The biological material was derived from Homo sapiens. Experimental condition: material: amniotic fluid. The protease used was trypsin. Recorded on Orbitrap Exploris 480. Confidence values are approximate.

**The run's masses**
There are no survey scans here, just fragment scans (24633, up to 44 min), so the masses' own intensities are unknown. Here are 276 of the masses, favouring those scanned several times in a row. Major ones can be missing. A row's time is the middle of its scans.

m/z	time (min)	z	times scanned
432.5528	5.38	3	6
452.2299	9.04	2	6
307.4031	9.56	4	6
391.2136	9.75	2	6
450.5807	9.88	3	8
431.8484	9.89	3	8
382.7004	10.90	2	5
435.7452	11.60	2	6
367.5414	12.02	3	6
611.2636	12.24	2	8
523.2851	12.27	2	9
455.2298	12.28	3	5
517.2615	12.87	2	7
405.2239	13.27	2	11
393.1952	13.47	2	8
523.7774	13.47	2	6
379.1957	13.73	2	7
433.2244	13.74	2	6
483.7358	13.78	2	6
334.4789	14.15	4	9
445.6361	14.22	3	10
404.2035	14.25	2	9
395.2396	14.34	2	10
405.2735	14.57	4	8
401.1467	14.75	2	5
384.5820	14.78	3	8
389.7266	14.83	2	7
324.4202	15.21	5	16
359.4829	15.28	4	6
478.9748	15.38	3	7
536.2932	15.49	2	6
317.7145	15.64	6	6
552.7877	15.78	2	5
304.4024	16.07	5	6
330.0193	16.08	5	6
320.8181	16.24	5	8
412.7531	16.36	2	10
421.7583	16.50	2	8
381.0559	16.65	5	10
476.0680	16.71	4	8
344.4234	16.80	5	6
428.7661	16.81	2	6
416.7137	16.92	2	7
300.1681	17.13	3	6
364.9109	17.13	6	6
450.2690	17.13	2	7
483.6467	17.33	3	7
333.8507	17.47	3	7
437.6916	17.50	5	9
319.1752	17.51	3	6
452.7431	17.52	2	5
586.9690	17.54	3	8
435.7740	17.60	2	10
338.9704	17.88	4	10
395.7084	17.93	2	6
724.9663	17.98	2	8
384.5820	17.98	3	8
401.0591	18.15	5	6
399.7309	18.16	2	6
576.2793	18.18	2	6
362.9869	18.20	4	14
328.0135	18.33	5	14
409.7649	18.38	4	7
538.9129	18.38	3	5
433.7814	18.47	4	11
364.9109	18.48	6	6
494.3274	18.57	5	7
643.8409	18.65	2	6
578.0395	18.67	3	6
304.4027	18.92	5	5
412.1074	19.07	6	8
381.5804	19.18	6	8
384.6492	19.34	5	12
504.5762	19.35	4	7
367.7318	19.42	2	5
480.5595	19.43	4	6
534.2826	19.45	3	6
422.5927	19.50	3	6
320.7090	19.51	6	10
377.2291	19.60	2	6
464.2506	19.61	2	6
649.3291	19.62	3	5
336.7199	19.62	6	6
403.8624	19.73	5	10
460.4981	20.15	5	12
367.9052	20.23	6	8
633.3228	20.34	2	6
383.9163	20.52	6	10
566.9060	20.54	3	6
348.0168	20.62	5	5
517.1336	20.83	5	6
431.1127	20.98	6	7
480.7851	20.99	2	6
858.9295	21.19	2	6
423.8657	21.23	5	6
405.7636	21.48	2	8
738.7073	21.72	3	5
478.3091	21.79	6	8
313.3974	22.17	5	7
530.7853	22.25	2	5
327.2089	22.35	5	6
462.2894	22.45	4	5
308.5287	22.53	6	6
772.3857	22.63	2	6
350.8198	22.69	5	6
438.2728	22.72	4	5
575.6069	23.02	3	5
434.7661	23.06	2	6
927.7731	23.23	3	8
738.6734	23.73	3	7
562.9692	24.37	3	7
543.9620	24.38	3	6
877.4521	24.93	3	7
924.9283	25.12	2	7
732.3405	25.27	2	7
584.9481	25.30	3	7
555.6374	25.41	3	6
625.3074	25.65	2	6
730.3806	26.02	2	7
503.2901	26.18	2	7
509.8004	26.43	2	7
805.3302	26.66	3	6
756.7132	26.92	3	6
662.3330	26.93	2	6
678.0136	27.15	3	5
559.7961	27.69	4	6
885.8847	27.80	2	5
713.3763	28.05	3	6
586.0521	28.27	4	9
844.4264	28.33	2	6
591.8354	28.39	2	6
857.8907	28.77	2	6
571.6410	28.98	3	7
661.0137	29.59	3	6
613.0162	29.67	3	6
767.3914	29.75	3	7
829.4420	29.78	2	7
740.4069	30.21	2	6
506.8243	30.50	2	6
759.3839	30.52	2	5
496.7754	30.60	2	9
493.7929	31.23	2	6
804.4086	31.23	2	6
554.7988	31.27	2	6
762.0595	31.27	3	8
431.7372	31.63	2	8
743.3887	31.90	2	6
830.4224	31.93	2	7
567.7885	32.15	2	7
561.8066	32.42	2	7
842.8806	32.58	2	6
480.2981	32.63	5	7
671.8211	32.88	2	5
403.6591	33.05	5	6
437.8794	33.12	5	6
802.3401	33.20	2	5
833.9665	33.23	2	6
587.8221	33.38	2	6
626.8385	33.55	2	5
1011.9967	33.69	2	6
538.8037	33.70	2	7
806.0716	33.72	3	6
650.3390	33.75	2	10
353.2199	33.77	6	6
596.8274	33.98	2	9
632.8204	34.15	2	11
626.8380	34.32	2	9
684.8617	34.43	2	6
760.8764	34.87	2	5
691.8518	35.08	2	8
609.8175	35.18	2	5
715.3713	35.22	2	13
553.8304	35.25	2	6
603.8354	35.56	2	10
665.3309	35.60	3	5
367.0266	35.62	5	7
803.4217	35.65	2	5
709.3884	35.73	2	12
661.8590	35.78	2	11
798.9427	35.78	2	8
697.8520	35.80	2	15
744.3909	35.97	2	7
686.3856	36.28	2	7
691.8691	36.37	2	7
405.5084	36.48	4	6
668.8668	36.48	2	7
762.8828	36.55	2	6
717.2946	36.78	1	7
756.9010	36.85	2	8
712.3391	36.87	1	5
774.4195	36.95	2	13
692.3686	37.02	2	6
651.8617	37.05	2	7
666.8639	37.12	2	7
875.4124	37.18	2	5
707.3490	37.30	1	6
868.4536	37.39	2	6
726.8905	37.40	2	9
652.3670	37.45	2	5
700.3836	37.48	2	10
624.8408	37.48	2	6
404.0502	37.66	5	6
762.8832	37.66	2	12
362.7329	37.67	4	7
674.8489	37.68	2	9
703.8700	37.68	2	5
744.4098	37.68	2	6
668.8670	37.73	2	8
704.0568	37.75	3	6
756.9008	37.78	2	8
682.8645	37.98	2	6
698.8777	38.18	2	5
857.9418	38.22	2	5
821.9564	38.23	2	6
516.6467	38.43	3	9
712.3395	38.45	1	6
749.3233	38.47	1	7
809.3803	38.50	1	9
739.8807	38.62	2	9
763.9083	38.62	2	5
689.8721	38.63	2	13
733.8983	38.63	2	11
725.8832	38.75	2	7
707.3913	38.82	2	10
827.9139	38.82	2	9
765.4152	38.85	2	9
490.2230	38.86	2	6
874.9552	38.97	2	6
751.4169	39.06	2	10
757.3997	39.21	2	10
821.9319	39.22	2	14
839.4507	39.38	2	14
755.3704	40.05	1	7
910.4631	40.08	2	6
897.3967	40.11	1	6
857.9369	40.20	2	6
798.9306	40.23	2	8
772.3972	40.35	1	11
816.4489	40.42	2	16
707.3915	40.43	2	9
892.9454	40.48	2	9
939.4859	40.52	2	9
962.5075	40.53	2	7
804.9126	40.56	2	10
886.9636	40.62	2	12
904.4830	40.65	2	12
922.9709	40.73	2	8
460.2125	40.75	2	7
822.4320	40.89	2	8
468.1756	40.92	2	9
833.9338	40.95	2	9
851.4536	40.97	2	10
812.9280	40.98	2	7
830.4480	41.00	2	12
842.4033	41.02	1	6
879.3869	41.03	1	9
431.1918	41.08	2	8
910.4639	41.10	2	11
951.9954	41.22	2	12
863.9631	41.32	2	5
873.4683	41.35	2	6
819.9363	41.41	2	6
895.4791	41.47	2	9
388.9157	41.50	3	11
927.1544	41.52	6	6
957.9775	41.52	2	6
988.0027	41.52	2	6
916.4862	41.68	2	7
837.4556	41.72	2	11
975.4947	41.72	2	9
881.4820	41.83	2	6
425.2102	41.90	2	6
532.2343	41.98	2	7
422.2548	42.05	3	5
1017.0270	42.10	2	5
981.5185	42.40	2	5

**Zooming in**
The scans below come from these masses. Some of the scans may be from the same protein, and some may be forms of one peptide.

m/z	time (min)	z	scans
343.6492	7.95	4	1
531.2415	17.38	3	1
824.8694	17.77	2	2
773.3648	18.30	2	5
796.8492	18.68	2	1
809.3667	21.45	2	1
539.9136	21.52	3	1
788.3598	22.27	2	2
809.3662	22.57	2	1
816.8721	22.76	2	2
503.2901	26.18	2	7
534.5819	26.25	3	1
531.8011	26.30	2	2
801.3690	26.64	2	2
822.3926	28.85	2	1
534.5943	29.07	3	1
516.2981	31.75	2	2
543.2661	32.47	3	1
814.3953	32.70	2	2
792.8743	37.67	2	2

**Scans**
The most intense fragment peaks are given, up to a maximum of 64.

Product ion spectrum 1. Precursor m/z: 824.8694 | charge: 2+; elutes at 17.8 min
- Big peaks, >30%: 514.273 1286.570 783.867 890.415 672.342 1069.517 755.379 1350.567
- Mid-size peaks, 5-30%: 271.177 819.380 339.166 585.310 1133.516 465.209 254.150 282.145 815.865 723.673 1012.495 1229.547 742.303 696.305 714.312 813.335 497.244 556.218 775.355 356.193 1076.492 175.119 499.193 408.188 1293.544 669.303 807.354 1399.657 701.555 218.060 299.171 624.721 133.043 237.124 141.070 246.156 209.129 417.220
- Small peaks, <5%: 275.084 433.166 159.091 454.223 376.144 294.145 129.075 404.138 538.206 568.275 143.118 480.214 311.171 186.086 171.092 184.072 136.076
Assigned peaks: 514.273 [y5], 1286.570 [y13-CH4SO], 890.415 [y9], 672.342 [y7], 1069.517 [y11-CH4SO], 755.379 [y8-CH4SO], 1350.567 [y13], 271.177 [a2], 819.380 [y8], 339.166 [b3-NH3], 585.310 [y6], 1133.516 [y11], 282.145 [b2-NH3], 815.865 [p-H2O++], 1012.495 [y10-CH4SO], 1229.547 [y12-CH4SO], 742.303 [b6-NH3], 813.335 [b7-NH3], 497.244 [y5-NH3], 556.218 [b5-NH3], 356.193 [b3], 1076.492 [y10], 175.119 [y1], 499.193 [b4-NH3], 1293.544 [y12], 1399.657 [y14-CH4SO], 218.060 [int GC[Carbamidomethyl]], 299.171 [b2], 133.043 [C(cam) immonium], 246.156 [y2], 417.220 [y4], 159.091 [W immonium], 404.138 [int C[Carbamidomethyl]GW], 186.086 [b1]
Leading candidate: [Carbamidomethyl]-QLGC[Carbamidomethyl]GWAM[Oxidation]SAPGNAR
Confidence: very low
Alternatives: nothing close
From: Scavenger receptor cysteine-rich domain-containing protein DMBT1 (DMBT1, Q9UGM3), if the peptide is right

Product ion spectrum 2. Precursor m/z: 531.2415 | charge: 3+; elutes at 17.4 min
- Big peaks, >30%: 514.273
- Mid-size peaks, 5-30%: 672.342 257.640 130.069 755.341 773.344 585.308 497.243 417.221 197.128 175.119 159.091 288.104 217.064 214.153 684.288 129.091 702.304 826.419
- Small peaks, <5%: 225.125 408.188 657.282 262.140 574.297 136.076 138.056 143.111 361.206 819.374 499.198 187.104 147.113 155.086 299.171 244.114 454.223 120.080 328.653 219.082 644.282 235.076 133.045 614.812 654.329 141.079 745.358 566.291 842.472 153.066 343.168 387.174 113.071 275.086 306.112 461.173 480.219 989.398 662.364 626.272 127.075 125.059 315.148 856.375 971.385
Assigned peaks: 514.273 [y5], 672.342 [y7], 257.640 [y5++], 773.344 [b7], 585.308 [y6], 497.243 [y5-NH3], 417.221 [y4], 175.119 [y1], 159.091 [W immonium], 217.064 [int M[Oxidation]S-H2O], 214.153 [a2], 684.288 [b6-H2O], 702.304 [b6], 826.419 [y9-CH4SO], 225.125 [b2-NH3], 819.374 [y8], 499.198 [b5-NH3], 299.171 [b3], 219.082 [int AM[Oxidation]], 235.076 [int M[Oxidation]S], 133.045 [C(cam) immonium], 654.329 [y7-H2O], 343.168 [y3-NH3], 306.112 [int AM[Oxidation]S], 989.398 [b9-H2O], 856.375 [b8-CH4SO]
Leading candidate: QLGC[Carbamidomethyl]GWAM[Oxidation]SAPGNAR
Confidence: high
Alternatives: nothing close
From: Scavenger receptor cysteine-rich domain-containing protein DMBT1 (DMBT1, Q9UGM3)

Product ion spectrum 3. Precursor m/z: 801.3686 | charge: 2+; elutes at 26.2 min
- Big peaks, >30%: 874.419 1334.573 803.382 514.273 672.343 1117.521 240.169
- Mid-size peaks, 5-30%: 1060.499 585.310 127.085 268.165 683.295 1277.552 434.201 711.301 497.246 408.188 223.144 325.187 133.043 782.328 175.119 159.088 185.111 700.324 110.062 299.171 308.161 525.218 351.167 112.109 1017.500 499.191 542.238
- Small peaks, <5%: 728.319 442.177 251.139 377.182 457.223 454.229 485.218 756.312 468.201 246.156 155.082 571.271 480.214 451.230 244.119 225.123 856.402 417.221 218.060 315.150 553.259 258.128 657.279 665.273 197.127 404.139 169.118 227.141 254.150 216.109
Compared with scan 2, this peptide measures about 10.02 Da heavier. The peaks in common include that scan's y1, y4, y5, y6 and y7.
Assigned peaks: 874.419 [y9], 1334.573 [y13], 803.382 [y8], 514.273 [y5], 672.343 [y7], 1117.521 [y11], 240.169 [a2], 1060.499 [y10], 585.310 [y6], 127.085 [a1], 268.165 [b2], 1277.552 [y12], 497.246 [y5-NH3], 325.187 [b3], 133.043 [C(cam) immonium], 782.328 [b7-NH3], 175.119 [y1], 700.324 [a6], 308.161 [b3-NH3], 542.238 [b5], 728.319 [b6], 251.139 [b2-NH3], 457.223 [a4], 485.218 [b4], 246.156 [y2], 155.082 [b1], 856.402 [y9-H2O], 417.221 [y4], 218.060 [int GC[Carbamidomethyl]], 404.139 [int C[Carbamidomethyl]GW]
Leading candidate: [Delta:H(2)C(2)]-QLGC[Carbamidomethyl]GWAMSAPGNAR
Confidence: fairly high
Alternatives: nothing close
From: Scavenger receptor cysteine-rich domain-containing protein DMBT1 (DMBT1, Q9UGM3)

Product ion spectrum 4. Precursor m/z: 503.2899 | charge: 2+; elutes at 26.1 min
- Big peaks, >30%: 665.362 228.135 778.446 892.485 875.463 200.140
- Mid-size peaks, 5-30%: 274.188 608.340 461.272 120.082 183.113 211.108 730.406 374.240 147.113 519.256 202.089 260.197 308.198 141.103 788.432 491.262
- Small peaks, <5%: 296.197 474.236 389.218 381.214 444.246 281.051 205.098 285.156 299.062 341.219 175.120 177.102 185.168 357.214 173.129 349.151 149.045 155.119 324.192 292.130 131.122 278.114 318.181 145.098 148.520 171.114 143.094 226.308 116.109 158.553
Assigned peaks: 665.362 [y6], 228.135 [b2], 778.446 [y7], 892.485 [y8], 875.463 [y8-NH3], 200.140 [a2], 608.340 [y5], 461.272 [y4], 120.082 [F immonium], 211.108 [b2-NH3], 374.240 [y3], 147.113 [y1], 260.197 [y2], 381.214 [b4-NH3], 444.246 [y4-NH3], 205.098 [int GF], 285.156 [int NLG], 341.219 [b3], 177.102 [int GF-CO], 357.214 [y3-NH3], 349.151 [int FSN], 324.192 [b3-NH3], 292.130 [int GFS], 318.181 [int LGF], 171.114 [int LG]
Leading candidate: INLGFSNLK
Confidence: high
Alternatives: nothing close
From: Scavenger receptor cysteine-rich domain-containing protein DMBT1 (DMBT1, Q9UGM3)

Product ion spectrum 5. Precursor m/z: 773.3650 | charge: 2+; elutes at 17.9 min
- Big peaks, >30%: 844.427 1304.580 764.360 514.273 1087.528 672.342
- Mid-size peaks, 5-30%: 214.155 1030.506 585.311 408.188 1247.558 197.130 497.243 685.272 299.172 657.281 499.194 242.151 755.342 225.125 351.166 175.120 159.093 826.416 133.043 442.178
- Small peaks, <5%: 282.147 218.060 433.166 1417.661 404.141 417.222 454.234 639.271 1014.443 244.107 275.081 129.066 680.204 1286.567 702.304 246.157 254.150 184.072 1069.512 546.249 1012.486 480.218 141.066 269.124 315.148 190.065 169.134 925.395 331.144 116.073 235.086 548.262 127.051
Assigned peaks: 844.427 [y9], 1304.580 [y13], 764.360 [p-H2O++], 514.273 [y5], 1087.528 [y11], 672.342 [y7], 214.155 [a2], 1030.506 [y10], 585.311 [y6], 1247.558 [y12], 497.243 [y5-NH3], 685.272 [b6-NH3], 299.172 [b3], 499.194 [b5-NH3], 242.151 [b2], 225.125 [b2-NH3], 175.120 [y1], 159.093 [W immonium], 826.416 [y9-H2O], 133.043 [C(cam) immonium], 442.178 [b4-NH3], 282.147 [b3-NH3], 218.060 [int GC[Carbamidomethyl]], 1417.661 [y14], 404.141 [int C[Carbamidomethyl]GW], 417.222 [y4], 1014.443 [b10-H2O], 244.107 [int GW], 275.081 [int GC[Carbamidomethyl]G], 1286.567 [y13-H2O], 702.304 [b6], 246.157 [y2], 1069.512 [y11-H2O], 269.124 [int PGN], 190.065 [int GC[Carbamidomethyl]-CO], 331.144 [int LGC[Carbamidomethyl]]
Leading candidate: QLGC[Carbamidomethyl]GWATSAPGNAR
Confidence: high
Alternatives: nothing close
From: Scavenger receptor cysteine-rich domain-containing protein DMBT1 (DMBT1, Q9UGM3)

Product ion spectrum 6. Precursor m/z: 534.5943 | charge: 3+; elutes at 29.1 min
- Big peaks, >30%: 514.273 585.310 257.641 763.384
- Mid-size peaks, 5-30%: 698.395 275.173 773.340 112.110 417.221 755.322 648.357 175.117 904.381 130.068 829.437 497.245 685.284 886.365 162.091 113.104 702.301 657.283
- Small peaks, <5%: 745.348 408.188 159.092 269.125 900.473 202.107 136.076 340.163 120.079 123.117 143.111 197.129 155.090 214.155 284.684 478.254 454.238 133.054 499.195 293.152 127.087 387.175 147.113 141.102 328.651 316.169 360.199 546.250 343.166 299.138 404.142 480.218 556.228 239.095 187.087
Assigned peaks: 514.273 [y5], 585.310 [y6], 257.641 [y5++], 698.395 [y7], 773.340 [b7], 417.221 [y4], 755.322 [b7-H2O], 175.117 [y1], 904.381 [b8], 829.437 [y8], 497.245 [y5-NH3], 886.365 [b8-H2O], 702.301 [b6], 745.348 [a7], 159.092 [W immonium], 269.125 [int PGN], 900.473 [y9], 340.163 [int APGN], 214.155 [a2], 499.195 [b5-NH3], 316.169 [int AML], 360.199 [y3], 404.142 [int C[Carbamidomethyl]GW]
Leading candidate: QLGC[Carbamidomethyl]GWAMLAPGNAR
Confidence: high
Alternatives: nothing close
From: Scavenger receptor cysteine-rich domain-containing protein DMBT1 (DMBT1, Q9UGM3)

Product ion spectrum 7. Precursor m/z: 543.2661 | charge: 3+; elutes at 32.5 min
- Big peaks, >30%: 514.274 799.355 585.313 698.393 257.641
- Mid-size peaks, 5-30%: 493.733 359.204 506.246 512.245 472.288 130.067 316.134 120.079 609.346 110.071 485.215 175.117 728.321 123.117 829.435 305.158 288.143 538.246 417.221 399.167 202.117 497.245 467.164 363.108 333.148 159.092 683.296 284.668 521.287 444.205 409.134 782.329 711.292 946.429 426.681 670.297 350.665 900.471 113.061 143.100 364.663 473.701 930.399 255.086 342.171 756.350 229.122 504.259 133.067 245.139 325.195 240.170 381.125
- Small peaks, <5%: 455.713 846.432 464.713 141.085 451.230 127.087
Relative to scan 6, this peptide measures about 26.02 Da heavier. Shared peaks include scan 6's y1, y4, y5, y5++, y6, y7, y8 and y9. Moved by the same mass: scan 6's b6 to 728.321, b7 to 799.355, b8 to 930.399.
Assigned peaks: 514.274 [y5], 799.355 [b7], 585.313 [y6], 698.393 [y7], 257.641 [y5++], 485.215 [b4], 175.117 [y1], 728.321 [b6], 829.435 [y8], 417.221 [y4], 497.245 [y5-NH3], 159.092 [W immonium], 782.329 [b7-NH3], 711.292 [b6-NH3], 900.471 [y9], 930.399 [b8], 240.170 [a2], 127.087 [a1]
Leading candidate: [Delta:H(2)C(2)]-QLGC[Carbamidomethyl]GWAMLAPGNAR
Confidence: fairly high
Alternatives: nothing close
From: Scavenger receptor cysteine-rich domain-containing protein DMBT1 (DMBT1, Q9UGM3)

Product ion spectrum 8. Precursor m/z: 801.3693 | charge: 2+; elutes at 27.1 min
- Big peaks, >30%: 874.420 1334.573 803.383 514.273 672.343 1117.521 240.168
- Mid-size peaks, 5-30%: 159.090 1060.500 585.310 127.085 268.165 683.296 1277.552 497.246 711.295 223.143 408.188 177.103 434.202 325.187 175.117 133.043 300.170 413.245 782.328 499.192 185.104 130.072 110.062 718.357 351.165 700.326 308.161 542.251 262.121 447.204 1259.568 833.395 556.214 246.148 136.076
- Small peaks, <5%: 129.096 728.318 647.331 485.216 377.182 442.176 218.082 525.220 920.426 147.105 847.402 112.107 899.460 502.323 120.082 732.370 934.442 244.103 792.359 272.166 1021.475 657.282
The same precursor as scan 3. The peaks in common include that scan's y6, y7, y8, y9, y10, y11, y12 and y13.
Assigned peaks: 874.420 [y9], 1334.573 [y13], 803.383 [y8], 514.273 [y5], 672.343 [y7], 1117.521 [y11], 240.168 [a2], 159.090 [W immonium], 1060.500 [y10], 585.310 [y6], 127.085 [a1], 268.165 [b2], 1277.552 [y12], 497.246 [y5-NH3], 711.295 [b6-NH3], 325.187 [b3], 175.117 [y1], 133.043 [C(cam) immonium], 782.328 [b7-NH3], 700.326 [a6], 308.161 [b3-NH3], 728.318 [b6], 485.216 [b4], 792.359 [p-H2O++]
Leading candidate: [Delta:H(2)C(2)]-QLGC[Carbamidomethyl]GWAMSAPGNAR
Confidence: medium
Alternatives: nothing close
From: Scavenger receptor cysteine-rich domain-containing protein DMBT1 (DMBT1, Q9UGM3), if the peptide is right

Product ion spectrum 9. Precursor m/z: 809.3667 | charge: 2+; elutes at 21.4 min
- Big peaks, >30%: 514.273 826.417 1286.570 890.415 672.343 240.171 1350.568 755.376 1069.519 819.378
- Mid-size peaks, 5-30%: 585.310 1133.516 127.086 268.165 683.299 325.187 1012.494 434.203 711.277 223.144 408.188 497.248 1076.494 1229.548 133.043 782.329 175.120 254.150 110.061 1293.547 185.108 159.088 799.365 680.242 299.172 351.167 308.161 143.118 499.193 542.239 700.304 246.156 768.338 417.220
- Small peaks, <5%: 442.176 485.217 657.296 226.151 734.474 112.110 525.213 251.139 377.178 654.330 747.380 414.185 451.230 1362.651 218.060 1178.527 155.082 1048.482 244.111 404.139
Compared with scan 3, the neutral mass is about 16.00 Da heavier. The peaks in common include that scan's b4, b5, y1, y2, y4, y5, y6 and y7. Moved by the same mass: scan 3's y8 to 819.378, y9 to 890.415, y10 to 1076.494, y11 to 1133.516, y12 to 1293.547.
Assigned peaks: 514.273 [y5], 826.417 [y9-CH4SO], 1286.570 [y13-CH4SO], 890.415 [y9], 672.343 [y7], 240.171 [a2], 1350.568 [y13], 755.376 [y8-CH4SO], 1069.519 [y11-CH4SO], 819.378 [y8], 585.310 [y6], 1133.516 [y11], 127.086 [a1], 268.165 [b2], 325.187 [b3], 1012.494 [y10-CH4SO], 497.248 [y5-NH3], 1076.494 [y10], 1229.548 [y12-CH4SO], 133.043 [C(cam) immonium], 782.329 [b7-NH3], 175.120 [y1], 1293.547 [y12], 308.161 [b3-NH3], 542.239 [b5], 246.156 [y2], 417.220 [y4], 485.217 [b4], 525.213 [b5-NH3], 251.139 [b2-NH3], 654.330 [y7-H2O], 218.060 [int GC[Carbamidomethyl]], 155.082 [b1], 404.139 [int C[Carbamidomethyl]GW]
Leading candidate: [Delta:H(2)C(2)]-QLGC[Carbamidomethyl]GWAM[Oxidation]SAPGNAR
Confidence: fairly high
Alternatives: nothing close
From: Scavenger receptor cysteine-rich domain-containing protein DMBT1 (DMBT1, Q9UGM3)

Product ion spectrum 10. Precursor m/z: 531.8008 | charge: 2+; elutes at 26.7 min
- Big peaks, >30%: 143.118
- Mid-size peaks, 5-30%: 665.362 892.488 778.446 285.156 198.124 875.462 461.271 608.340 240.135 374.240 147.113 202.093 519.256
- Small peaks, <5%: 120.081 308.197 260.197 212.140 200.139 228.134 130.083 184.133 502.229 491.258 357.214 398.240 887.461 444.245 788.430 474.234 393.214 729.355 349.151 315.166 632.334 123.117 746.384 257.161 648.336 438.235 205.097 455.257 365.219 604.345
Compared with scan 4, this peptide measures about 57.02 Da heavier. The peaks in common include scan 4's y1, y2, y3, y4, y5, y6, y7 and y8. Moved by the same mass: that scan's b2 to 285.156, b3 to 398.240.
Assigned peaks: 143.118 [a1], 665.362 [y6], 892.488 [y8], 778.446 [y7], 285.156 [b2], 875.462 [y8-NH3], 461.271 [y4], 608.340 [y5], 374.240 [y3], 147.113 [y1], 120.081 [F immonium], 260.197 [y2], 200.139 [int NL-CO], 228.134 [int NL], 357.214 [y3-NH3], 398.240 [b3], 444.245 [y4-NH3], 349.151 [int FSN], 315.166 [int SNL], 257.161 [a2], 648.336 [y6-NH3], 438.235 [b4-NH3], 205.097 [int GF], 455.257 [b4]
Leading candidate: [Carbamidomethyl]-INLGFSNLK
Confidence: fairly high
Alternatives: nothing close
From: Scavenger receptor cysteine-rich domain-containing protein DMBT1 (DMBT1, Q9UGM3)

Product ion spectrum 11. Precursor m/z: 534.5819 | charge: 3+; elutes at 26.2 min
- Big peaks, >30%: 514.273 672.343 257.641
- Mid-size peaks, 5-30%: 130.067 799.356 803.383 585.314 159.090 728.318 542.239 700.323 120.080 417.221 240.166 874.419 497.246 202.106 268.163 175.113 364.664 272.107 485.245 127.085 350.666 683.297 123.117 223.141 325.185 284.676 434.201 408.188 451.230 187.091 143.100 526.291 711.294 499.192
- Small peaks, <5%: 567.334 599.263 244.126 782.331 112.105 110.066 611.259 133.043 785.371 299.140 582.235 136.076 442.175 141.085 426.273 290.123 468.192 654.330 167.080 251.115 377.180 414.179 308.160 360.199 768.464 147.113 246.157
Same neutral mass as scan 3, at another charge and at about the same time. The peaks in common include that scan's b6, y2, y4, y5, y6, y7, y8 and y9.
Assigned peaks: 514.273 [y5], 672.343 [y7], 257.641 [y5++], 799.356 [b7], 803.383 [y8], 585.314 [y6], 159.090 [W immonium], 728.318 [b6], 542.239 [b5], 700.323 [a6], 417.221 [y4], 874.419 [y9], 497.246 [y5-NH3], 268.163 [b2], 127.085 [a1], 325.185 [b3], 711.294 [b6-NH3], 782.331 [b7-NH3], 133.043 [C(cam) immonium], 785.371 [y8-H2O], 468.192 [b4-NH3], 654.330 [y7-H2O], 308.160 [b3-NH3], 360.199 [y3], 246.157 [y2]
Leading candidate: [Delta:H(2)C(2)]-QLGC[Carbamidomethyl]GWAMSAPGNAR
Confidence: fairly high
Alternatives: nothing close
From: Scavenger receptor cysteine-rich domain-containing protein DMBT1 (DMBT1, Q9UGM3)

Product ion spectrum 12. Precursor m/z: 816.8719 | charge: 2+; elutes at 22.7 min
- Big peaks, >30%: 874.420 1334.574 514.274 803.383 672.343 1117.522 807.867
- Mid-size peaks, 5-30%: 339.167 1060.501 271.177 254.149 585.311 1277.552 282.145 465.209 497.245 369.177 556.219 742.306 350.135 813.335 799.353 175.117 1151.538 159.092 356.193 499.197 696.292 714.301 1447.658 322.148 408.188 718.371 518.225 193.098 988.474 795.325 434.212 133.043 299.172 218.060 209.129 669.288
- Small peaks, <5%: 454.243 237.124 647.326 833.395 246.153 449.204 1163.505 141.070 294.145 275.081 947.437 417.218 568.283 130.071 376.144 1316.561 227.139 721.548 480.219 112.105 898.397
Assigned peaks: no assignments
Leading candidate: unassigned

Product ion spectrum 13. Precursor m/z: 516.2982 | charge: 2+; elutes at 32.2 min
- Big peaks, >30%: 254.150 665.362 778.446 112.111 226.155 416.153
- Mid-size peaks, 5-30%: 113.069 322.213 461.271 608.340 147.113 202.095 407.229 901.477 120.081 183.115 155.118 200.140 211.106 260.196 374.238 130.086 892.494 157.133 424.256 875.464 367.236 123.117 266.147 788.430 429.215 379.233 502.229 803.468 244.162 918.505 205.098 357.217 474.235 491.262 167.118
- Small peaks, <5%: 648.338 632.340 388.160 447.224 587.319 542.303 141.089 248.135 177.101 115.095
Against scan 4, the neutral mass is about 26.02 Da heavier. Recurring here: that scan's y1, y2, y3, y4, y5, y6, y7 and y8. Shifted by that mass: that scan's b2 to 254.150, b3 to 367.236.
Assigned peaks: 254.150 [b2], 665.362 [y6], 778.446 [y7], 112.111 [a1], 226.155 [a2], 461.271 [y4], 608.340 [y5], 147.113 [y1], 407.229 [b4-NH3], 120.081 [F immonium], 260.196 [y2], 374.238 [y3], 130.086 [y1-NH3], 892.494 [y8], 424.256 [b4], 875.464 [y8-NH3], 367.236 [b3], 205.098 [int GF], 357.217 [y3-NH3], 648.338 [y6-NH3], 177.101 [int GF-CO]
Leading candidate: [Delta:H(2)C(2)]-INLGFSNLK
Confidence: fairly high
Alternatives: nothing close
From: Scavenger receptor cysteine-rich domain-containing protein DMBT1 (DMBT1, Q9UGM3)

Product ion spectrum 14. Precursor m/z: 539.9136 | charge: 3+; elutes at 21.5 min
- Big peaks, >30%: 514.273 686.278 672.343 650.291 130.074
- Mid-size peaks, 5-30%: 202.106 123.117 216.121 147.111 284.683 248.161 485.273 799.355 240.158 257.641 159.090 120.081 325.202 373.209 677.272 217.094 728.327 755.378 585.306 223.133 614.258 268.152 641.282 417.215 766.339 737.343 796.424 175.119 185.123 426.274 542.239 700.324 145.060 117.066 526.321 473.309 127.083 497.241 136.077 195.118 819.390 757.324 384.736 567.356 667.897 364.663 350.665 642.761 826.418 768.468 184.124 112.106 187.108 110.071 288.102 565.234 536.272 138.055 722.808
The same neutral mass as scan 9, at another charge and at about the same time. The peaks in common include that scan's b5, y1, y5, y6 and y7.
Assigned peaks: 514.273 [y5], 672.343 [y7], 799.355 [b7], 257.641 [y5++], 159.090 [W immonium], 755.378 [y8-CH4SO], 585.306 [y6], 175.119 [y1], 542.239 [b5], 826.418 [y9-CH4SO]
Leading candidate: [Delta:H(2)C(2)]-QLGC[Carbamidomethyl]GWAM[Oxidation]SAPGNAR
Confidence: fairly high
Alternatives: nothing close
From: Scavenger receptor cysteine-rich domain-containing protein DMBT1 (DMBT1, Q9UGM3)

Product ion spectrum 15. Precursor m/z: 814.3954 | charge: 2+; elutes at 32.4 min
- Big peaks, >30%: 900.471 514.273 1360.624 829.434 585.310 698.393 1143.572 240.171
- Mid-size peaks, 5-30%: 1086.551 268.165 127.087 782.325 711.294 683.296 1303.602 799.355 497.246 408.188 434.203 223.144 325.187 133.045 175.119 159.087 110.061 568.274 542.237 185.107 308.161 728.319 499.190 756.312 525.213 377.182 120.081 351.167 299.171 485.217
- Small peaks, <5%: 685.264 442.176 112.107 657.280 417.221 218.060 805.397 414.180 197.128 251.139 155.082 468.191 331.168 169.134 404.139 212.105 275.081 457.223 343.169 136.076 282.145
The same neutral mass as scan 7, in a different charge state and at about the same time. Shared peaks include that scan's b7, y1, y4, y5, y6, y7, y8 and y9.
Assigned peaks: 900.471 [y9], 514.273 [y5], 1360.624 [y13], 829.434 [y8], 585.310 [y6], 698.393 [y7], 1143.572 [y11], 240.171 [a2], 1086.551 [y10], 268.165 [b2], 127.087 [a1], 782.325 [b7-NH3], 711.294 [b6-NH3], 1303.602 [y12], 799.355 [b7], 497.246 [y5-NH3], 325.187 [b3], 175.119 [y1], 542.237 [b5], 308.161 [b3-NH3], 728.319 [b6], 525.213 [b5-NH3], 485.217 [b4], 417.221 [y4], 218.060 [int GC[Carbamidomethyl]], 805.397 [p-H2O++], 251.139 [b2-NH3], 155.082 [b1], 468.191 [b4-NH3], 404.139 [int C[Carbamidomethyl]GW], 275.081 [int GC[Carbamidomethyl]G], 457.223 [a4], 343.169 [y3-NH3]
Leading candidate: [Delta:H(2)C(2)]-QLGC[Carbamidomethyl]GWAMLAPGNAR
Confidence: medium
Alternatives: nothing close
From: Scavenger receptor cysteine-rich domain-containing protein DMBT1 (DMBT1, Q9UGM3), if the peptide is right

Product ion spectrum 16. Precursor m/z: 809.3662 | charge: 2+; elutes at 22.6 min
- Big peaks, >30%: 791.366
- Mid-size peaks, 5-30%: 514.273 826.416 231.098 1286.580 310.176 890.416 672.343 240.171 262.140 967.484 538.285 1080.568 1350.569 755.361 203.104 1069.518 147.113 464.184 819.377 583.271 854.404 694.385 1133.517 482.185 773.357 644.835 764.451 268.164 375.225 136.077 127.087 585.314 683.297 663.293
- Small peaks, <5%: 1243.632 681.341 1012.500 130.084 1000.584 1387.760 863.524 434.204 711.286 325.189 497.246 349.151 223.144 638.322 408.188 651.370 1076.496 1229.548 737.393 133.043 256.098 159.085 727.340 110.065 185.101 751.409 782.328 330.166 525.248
The same precursor as scan 9. Shared peaks include that scan's y5, y6, y7, y8, y9, y10, y11 and y13.
Assigned peaks: 514.273 [y5], 826.416 [y9-CH4SO], 890.416 [y9], 672.343 [y7], 240.171 [a2], 1350.569 [y13], 1069.518 [y11-CH4SO], 819.377 [y8], 1133.517 [y11], 268.164 [b2], 127.087 [a1], 585.314 [y6], 1012.500 [y10-CH4SO], 711.286 [b6-NH3], 325.189 [b3], 497.246 [y5-NH3], 1076.496 [y10], 1229.548 [y12-CH4SO], 133.043 [C(cam) immonium], 782.328 [b7-NH3]
Leading candidate: [Delta:H(2)C(2)]-QLGC[Carbamidomethyl]GWAM[Oxidation]SAPGNAR
Confidence: fairly high
Alternatives: nothing close
From: Scavenger receptor cysteine-rich domain-containing protein DMBT1 (DMBT1, Q9UGM3)

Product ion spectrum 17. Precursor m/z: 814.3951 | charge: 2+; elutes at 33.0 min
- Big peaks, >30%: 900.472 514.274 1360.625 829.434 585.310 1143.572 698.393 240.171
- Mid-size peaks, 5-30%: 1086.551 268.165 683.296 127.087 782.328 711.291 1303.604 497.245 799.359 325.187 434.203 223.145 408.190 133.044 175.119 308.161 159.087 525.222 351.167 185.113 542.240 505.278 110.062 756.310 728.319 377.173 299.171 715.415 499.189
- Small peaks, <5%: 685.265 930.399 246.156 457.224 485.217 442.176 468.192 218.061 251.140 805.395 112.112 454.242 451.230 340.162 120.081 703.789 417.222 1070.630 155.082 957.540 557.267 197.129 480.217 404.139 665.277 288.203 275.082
Same neutral mass as scan 7, in a different charge state. The peaks in common include scan 7's b8, y1, y4, y5, y6, y7, y8 and y9.
Assigned peaks: 900.472 [y9], 514.274 [y5], 1360.625 [y13], 829.434 [y8], 585.310 [y6], 1143.572 [y11], 698.393 [y7], 240.171 [a2], 1086.551 [y10], 268.165 [b2], 127.087 [a1], 782.328 [b7-NH3], 711.291 [b6-NH3], 1303.604 [y12], 497.245 [y5-NH3], 799.359 [b7], 325.187 [b3], 133.044 [C(cam) immonium], 175.119 [y1], 308.161 [b3-NH3], 542.240 [b5], 728.319 [b6], 930.399 [b8], 246.156 [y2], 457.224 [a4], 485.217 [b4], 468.192 [b4-NH3], 218.061 [int GC[Carbamidomethyl]], 251.140 [b2-NH3], 805.395 [p-H2O++], 340.162 [int APGN], 417.222 [y4], 155.082 [b1], 404.139 [int C[Carbamidomethyl]GW], 275.082 [int GC[Carbamidomethyl]G]
Leading candidate: [Delta:H(2)C(2)]-QLGC[Carbamidomethyl]GWAMLAPGNAR
Confidence: fairly high
Alternatives: nothing close
From: Scavenger receptor cysteine-rich domain-containing protein DMBT1 (DMBT1, Q9UGM3)

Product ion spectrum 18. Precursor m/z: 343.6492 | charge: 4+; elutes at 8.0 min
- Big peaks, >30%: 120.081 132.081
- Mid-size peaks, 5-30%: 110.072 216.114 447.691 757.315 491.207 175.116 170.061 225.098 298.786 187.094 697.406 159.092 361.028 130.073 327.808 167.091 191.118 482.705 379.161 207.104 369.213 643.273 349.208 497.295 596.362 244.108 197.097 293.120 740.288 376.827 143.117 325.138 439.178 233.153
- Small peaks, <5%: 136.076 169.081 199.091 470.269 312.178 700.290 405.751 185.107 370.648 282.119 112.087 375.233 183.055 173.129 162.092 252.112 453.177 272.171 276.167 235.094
Assigned peaks: 120.081 [F immonium], 110.072 [H immonium], 216.114 [a2], 447.691 [y6++], 757.315 [y5], 491.207 [y7++], 175.116 [y1], 225.098 [int SH], 159.092 [W immonium], 327.808 [y7+++], 379.161 [y5++], 643.273 [y4], 244.108 [b2], 740.288 [y5-NH3], 376.827 [y8+++], 439.178 [y6-NH3++], 370.648 [y5-NH3++], 112.087 [R-NH3 immonium]
Leading candidate: GWFSHNC[Carbamidomethyl]NH[Carbamidomethyl]R
Confidence: low
Alternatives: nothing close
From: Scavenger receptor cysteine-rich domain-containing protein DMBT1 (DMBT1, Q9UGM3), if the peptide is right

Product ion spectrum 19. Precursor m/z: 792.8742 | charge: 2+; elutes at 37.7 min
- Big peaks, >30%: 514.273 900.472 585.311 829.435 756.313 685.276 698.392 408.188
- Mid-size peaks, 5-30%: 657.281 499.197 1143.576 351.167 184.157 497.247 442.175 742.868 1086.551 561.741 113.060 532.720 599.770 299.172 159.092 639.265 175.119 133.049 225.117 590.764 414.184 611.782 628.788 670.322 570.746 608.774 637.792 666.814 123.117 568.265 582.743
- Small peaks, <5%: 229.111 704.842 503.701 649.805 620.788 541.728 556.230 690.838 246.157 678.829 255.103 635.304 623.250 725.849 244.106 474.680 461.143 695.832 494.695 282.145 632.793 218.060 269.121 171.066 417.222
Relative to scan 6, this peptide measures about 17.03 Da lighter. Recurring here: scan 6's y1, y4, y5, y6, y7, y8 and y9. Moved by the same mass: that scan's b6 to 685.276, b7 to 756.313.
Assigned peaks: 514.273 [y5], 900.472 [y9], 585.311 [y6], 829.435 [y8], 756.313 [b7], 685.276 [b6], 698.392 [y7], 657.281 [a6], 499.197 [b5], 1143.576 [y11], 497.247 [y5-NH3], 442.175 [b4], 1086.551 [y10], 159.092 [W immonium], 175.119 [y1], 414.184 [a4], 246.157 [y2], 244.106 [int GW], 282.145 [b3], 218.060 [int GC[Carbamidomethyl]], 417.222 [y4]
Leading candidate: [Gln->pyro-Glu]-QLGC[Carbamidomethyl]GWAMLAPGNAR
Confidence: high
Alternatives: nothing close
From: Scavenger receptor cysteine-rich domain-containing protein DMBT1 (DMBT1, Q9UGM3)

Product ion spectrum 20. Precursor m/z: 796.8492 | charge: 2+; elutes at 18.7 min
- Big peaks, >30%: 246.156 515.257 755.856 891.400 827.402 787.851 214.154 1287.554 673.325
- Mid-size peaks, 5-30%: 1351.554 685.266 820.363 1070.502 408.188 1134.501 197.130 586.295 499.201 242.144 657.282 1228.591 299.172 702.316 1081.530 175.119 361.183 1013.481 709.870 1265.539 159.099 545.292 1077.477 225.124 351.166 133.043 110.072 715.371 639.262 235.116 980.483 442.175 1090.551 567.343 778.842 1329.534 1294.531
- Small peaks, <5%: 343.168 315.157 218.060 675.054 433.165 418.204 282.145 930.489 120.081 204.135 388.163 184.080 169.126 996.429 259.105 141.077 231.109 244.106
Compared with scan 2, this peptide measures about 0.98 Da heavier. Shared peaks include that scan's b3 and y1. Moved by the same mass: scan 2's y4 to 418.204, y5 to 515.257, y6 to 586.295, y7 to 673.325, y8 to 820.363.
Assigned peaks: 246.156 [y2], 515.257 [y5], 891.400 [y9], 827.402 [y9-CH4SO], 787.851 [p-H2O++], 214.154 [a2], 1287.554 [y13-CH4SO], 673.325 [y7], 1351.554 [y13], 820.363 [y8], 1070.502 [y11-CH4SO], 1134.501 [y11], 586.295 [y6], 499.201 [b5-NH3], 299.172 [b3], 175.119 [y1], 361.183 [y3], 1013.481 [y10-CH4SO], 1077.477 [y10], 225.124 [b2-NH3], 133.043 [C(cam) immonium], 639.262 [y12-NH3++], 442.175 [b4-NH3], 1329.534 [b13-H2O], 1294.531 [y12], 218.060 [int GC[Carbamidomethyl]], 418.204 [y4], 282.145 [b3-NH3], 388.163 [int LGC[Carbamidomethyl]G], 244.106 [int GW]
Leading candidate: QLGC[Carbamidomethyl]GWAM[Oxidation]SAPGN[Deamidated]AR
Confidence: high
Alternatives: nothing close
From: Scavenger receptor cysteine-rich domain-containing protein DMBT1 (DMBT1, Q9UGM3)

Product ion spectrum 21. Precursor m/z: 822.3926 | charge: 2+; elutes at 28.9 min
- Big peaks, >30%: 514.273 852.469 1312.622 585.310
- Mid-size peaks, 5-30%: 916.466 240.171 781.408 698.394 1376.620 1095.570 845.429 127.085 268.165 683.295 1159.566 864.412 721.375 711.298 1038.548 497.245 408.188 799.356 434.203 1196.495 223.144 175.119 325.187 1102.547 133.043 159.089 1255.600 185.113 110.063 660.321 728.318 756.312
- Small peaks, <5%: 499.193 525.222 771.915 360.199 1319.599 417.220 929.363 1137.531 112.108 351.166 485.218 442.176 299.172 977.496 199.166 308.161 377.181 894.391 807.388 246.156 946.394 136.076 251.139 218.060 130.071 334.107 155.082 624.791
Compared with scan 7, the neutral mass is about 15.99 Da heavier. Recurring here: that scan's b4, b6, b7, y1, y4, y5, y6 and y7. Shifted by that mass: that scan's b8 to 946.394, y8 to 845.429, y9 to 916.466.
Assigned peaks: 514.273 [y5], 852.469 [y9-CH4SO], 1312.622 [y13-CH4SO], 585.310 [y6], 916.466 [y9], 240.171 [a2], 698.394 [y7], 1376.620 [y13], 1095.570 [y11-CH4SO], 845.429 [y8], 127.085 [a1], 268.165 [b2], 1159.566 [y11], 711.298 [b6-NH3], 1038.548 [y10-CH4SO], 497.245 [y5-NH3], 799.356 [b7], 175.119 [y1], 325.187 [b3], 1102.547 [y10], 133.043 [C(cam) immonium], 159.089 [W immonium], 1255.600 [y12-CH4SO], 728.318 [b6], 360.199 [y3], 1319.599 [y12], 417.220 [y4], 929.363 [b8-NH3], 485.218 [b4], 308.161 [b3-NH3], 246.156 [y2], 946.394 [b8], 251.139 [b2-NH3], 218.060 [int GC[Carbamidomethyl]], 155.082 [b1]
Leading candidate: [Delta:H(2)C(2)]-QLGC[Carbamidomethyl]GWAM[Oxidation]LAPGNAR
Confidence: fairly high
Alternatives: nothing close
From: Scavenger receptor cysteine-rich domain-containing protein DMBT1 (DMBT1, Q9UGM3)

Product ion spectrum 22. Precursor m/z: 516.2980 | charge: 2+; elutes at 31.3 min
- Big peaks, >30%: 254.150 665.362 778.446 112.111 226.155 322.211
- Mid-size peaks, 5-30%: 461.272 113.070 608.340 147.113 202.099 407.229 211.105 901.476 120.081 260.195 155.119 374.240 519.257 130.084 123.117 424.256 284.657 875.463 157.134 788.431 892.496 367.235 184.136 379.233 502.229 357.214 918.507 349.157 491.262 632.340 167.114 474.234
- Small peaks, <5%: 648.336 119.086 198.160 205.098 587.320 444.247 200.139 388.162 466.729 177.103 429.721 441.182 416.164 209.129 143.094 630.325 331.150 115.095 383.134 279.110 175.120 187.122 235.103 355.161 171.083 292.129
Same precursor as scan 13. Recurring here: scan 13's y1, y2, y3, y4, y5, y6, y7 and y8.
Assigned peaks: 254.150 [b2], 665.362 [y6], 778.446 [y7], 112.111 [a1], 226.155 [a2], 461.272 [y4], 608.340 [y5], 147.113 [y1], 407.229 [b4-NH3], 120.081 [F immonium], 260.195 [y2], 374.240 [y3], 130.084 [y1-NH3], 424.256 [b4], 875.463 [y8-NH3], 892.496 [y8], 367.235 [b3], 357.214 [y3-NH3], 648.336 [y6-NH3], 205.098 [int GF], 444.247 [y4-NH3], 177.103 [int GF-CO], 292.129 [int GFS]
Leading candidate: [Delta:H(2)C(2)]-INLGFSNLK
Confidence: fairly high
Alternatives: nothing close
From: Scavenger receptor cysteine-rich domain-containing protein DMBT1 (DMBT1, Q9UGM3)

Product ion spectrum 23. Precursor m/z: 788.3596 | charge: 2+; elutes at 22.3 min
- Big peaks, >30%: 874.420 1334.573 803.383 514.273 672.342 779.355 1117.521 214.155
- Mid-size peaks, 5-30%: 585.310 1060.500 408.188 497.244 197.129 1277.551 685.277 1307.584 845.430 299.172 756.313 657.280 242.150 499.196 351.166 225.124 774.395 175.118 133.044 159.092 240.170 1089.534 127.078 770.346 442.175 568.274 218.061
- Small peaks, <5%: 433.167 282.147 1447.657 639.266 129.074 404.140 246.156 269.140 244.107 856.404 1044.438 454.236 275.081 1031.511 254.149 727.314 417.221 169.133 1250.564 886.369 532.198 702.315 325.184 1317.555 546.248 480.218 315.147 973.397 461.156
Compared with scan 2, this peptide measures about 16.00 Da lighter. Recurring here: scan 2's b3, y1, y4, y5, y6 and y7. Moved by the same mass: that scan's y8 to 803.383.
Assigned peaks: 874.420 [y9], 1334.573 [y13], 803.383 [y8], 514.273 [y5], 672.342 [y7], 779.355 [p-H2O++], 1117.521 [y11], 214.155 [a2], 585.310 [y6], 1060.500 [y10], 497.244 [y5-NH3], 1277.551 [y12], 685.277 [b6-NH3], 299.172 [b3], 756.313 [b7-NH3], 242.150 [b2], 499.196 [b5-NH3], 225.124 [b2-NH3], 175.118 [y1], 133.044 [C(cam) immonium], 159.092 [W immonium], 442.175 [b4-NH3], 218.061 [int GC[Carbamidomethyl]], 282.147 [b3-NH3], 1447.657 [y14], 404.140 [int C[Carbamidomethyl]GW], 246.156 [y2], 244.107 [int GW], 856.404 [y9-H2O], 1044.438 [b10-H2O], 275.081 [int GC[Carbamidomethyl]G], 417.221 [y4], 886.369 [b8-H2O], 1317.555 [y13-NH3], 315.147 [int GWA], 973.397 [b9-H2O]
Leading candidate: QLGC[Carbamidomethyl]GWAMSAPGNAR
Confidence: high
Alternatives: nothing close
From: Scavenger receptor cysteine-rich domain-containing protein DMBT1 (DMBT1, Q9UGM3)

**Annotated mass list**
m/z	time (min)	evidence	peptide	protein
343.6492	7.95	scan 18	GWFSHNC[Carbamidomethyl]NH[Carbamidomethyl]R (uncertain)	DMBT1, if the peptide is right
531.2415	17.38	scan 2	QLGC[Carbamidomethyl]GWAM[Oxidation]SAPGNAR	DMBT1
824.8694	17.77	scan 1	[Carbamidomethyl]-QLGC[Carbamidomethyl]GWAM[Oxidation]SAPGNAR (only a guess)	DMBT1, if the peptide is right
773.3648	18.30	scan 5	QLGC[Carbamidomethyl]GWATSAPGNAR	DMBT1
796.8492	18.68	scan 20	QLGC[Carbamidomethyl]GWAM[Oxidation]SAPGN[Deamidated]AR	DMBT1
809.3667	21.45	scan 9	[Delta:H(2)C(2)]-QLGC[Carbamidomethyl]GWAM[Oxidation]SAPGNAR	DMBT1
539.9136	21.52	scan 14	[Delta:H(2)C(2)]-QLGC[Carbamidomethyl]GWAM[Oxidation]SAPGNAR	DMBT1
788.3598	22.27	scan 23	QLGC[Carbamidomethyl]GWAMSAPGNAR	DMBT1
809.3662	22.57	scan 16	[Delta:H(2)C(2)]-QLGC[Carbamidomethyl]GWAM[Oxidation]SAPGNAR	DMBT1
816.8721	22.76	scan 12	not assigned	-
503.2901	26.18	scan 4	INLGFSNLK	DMBT1
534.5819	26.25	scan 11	[Delta:H(2)C(2)]-QLGC[Carbamidomethyl]GWAMSAPGNAR	DMBT1
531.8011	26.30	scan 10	[Carbamidomethyl]-INLGFSNLK	DMBT1
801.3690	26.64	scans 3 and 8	[Delta:H(2)C(2)]-QLGC[Carbamidomethyl]GWAMSAPGNAR	DMBT1
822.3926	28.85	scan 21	[Delta:H(2)C(2)]-QLGC[Carbamidomethyl]GWAM[Oxidation]LAPGNAR	DMBT1
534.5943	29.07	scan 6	QLGC[Carbamidomethyl]GWAMLAPGNAR	DMBT1
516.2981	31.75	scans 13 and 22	[Delta:H(2)C(2)]-INLGFSNLK	DMBT1
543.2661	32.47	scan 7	[Delta:H(2)C(2)]-QLGC[Carbamidomethyl]GWAMLAPGNAR	DMBT1
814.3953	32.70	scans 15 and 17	[Delta:H(2)C(2)]-QLGC[Carbamidomethyl]GWAMLAPGNAR	DMBT1
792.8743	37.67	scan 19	[Gln->pyro-Glu]-QLGC[Carbamidomethyl]GWAMLAPGNAR	DMBT1

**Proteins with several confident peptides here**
- Scans 2, 3, 4, 5, 6, 7, 9, 10, 11, 13, 14, 16, 17, 19, 20, 21, 22 and 23: 4 peptides of Scavenger receptor cysteine-rich domain-containing protein DMBT1 (DMBT1, Q9UGM3). These scans cover residues 403-417, 534-548, 1033-1047 and 1804-1812 of its 2413 residues. Scans 1, 8, 15 and 18 may belong here too.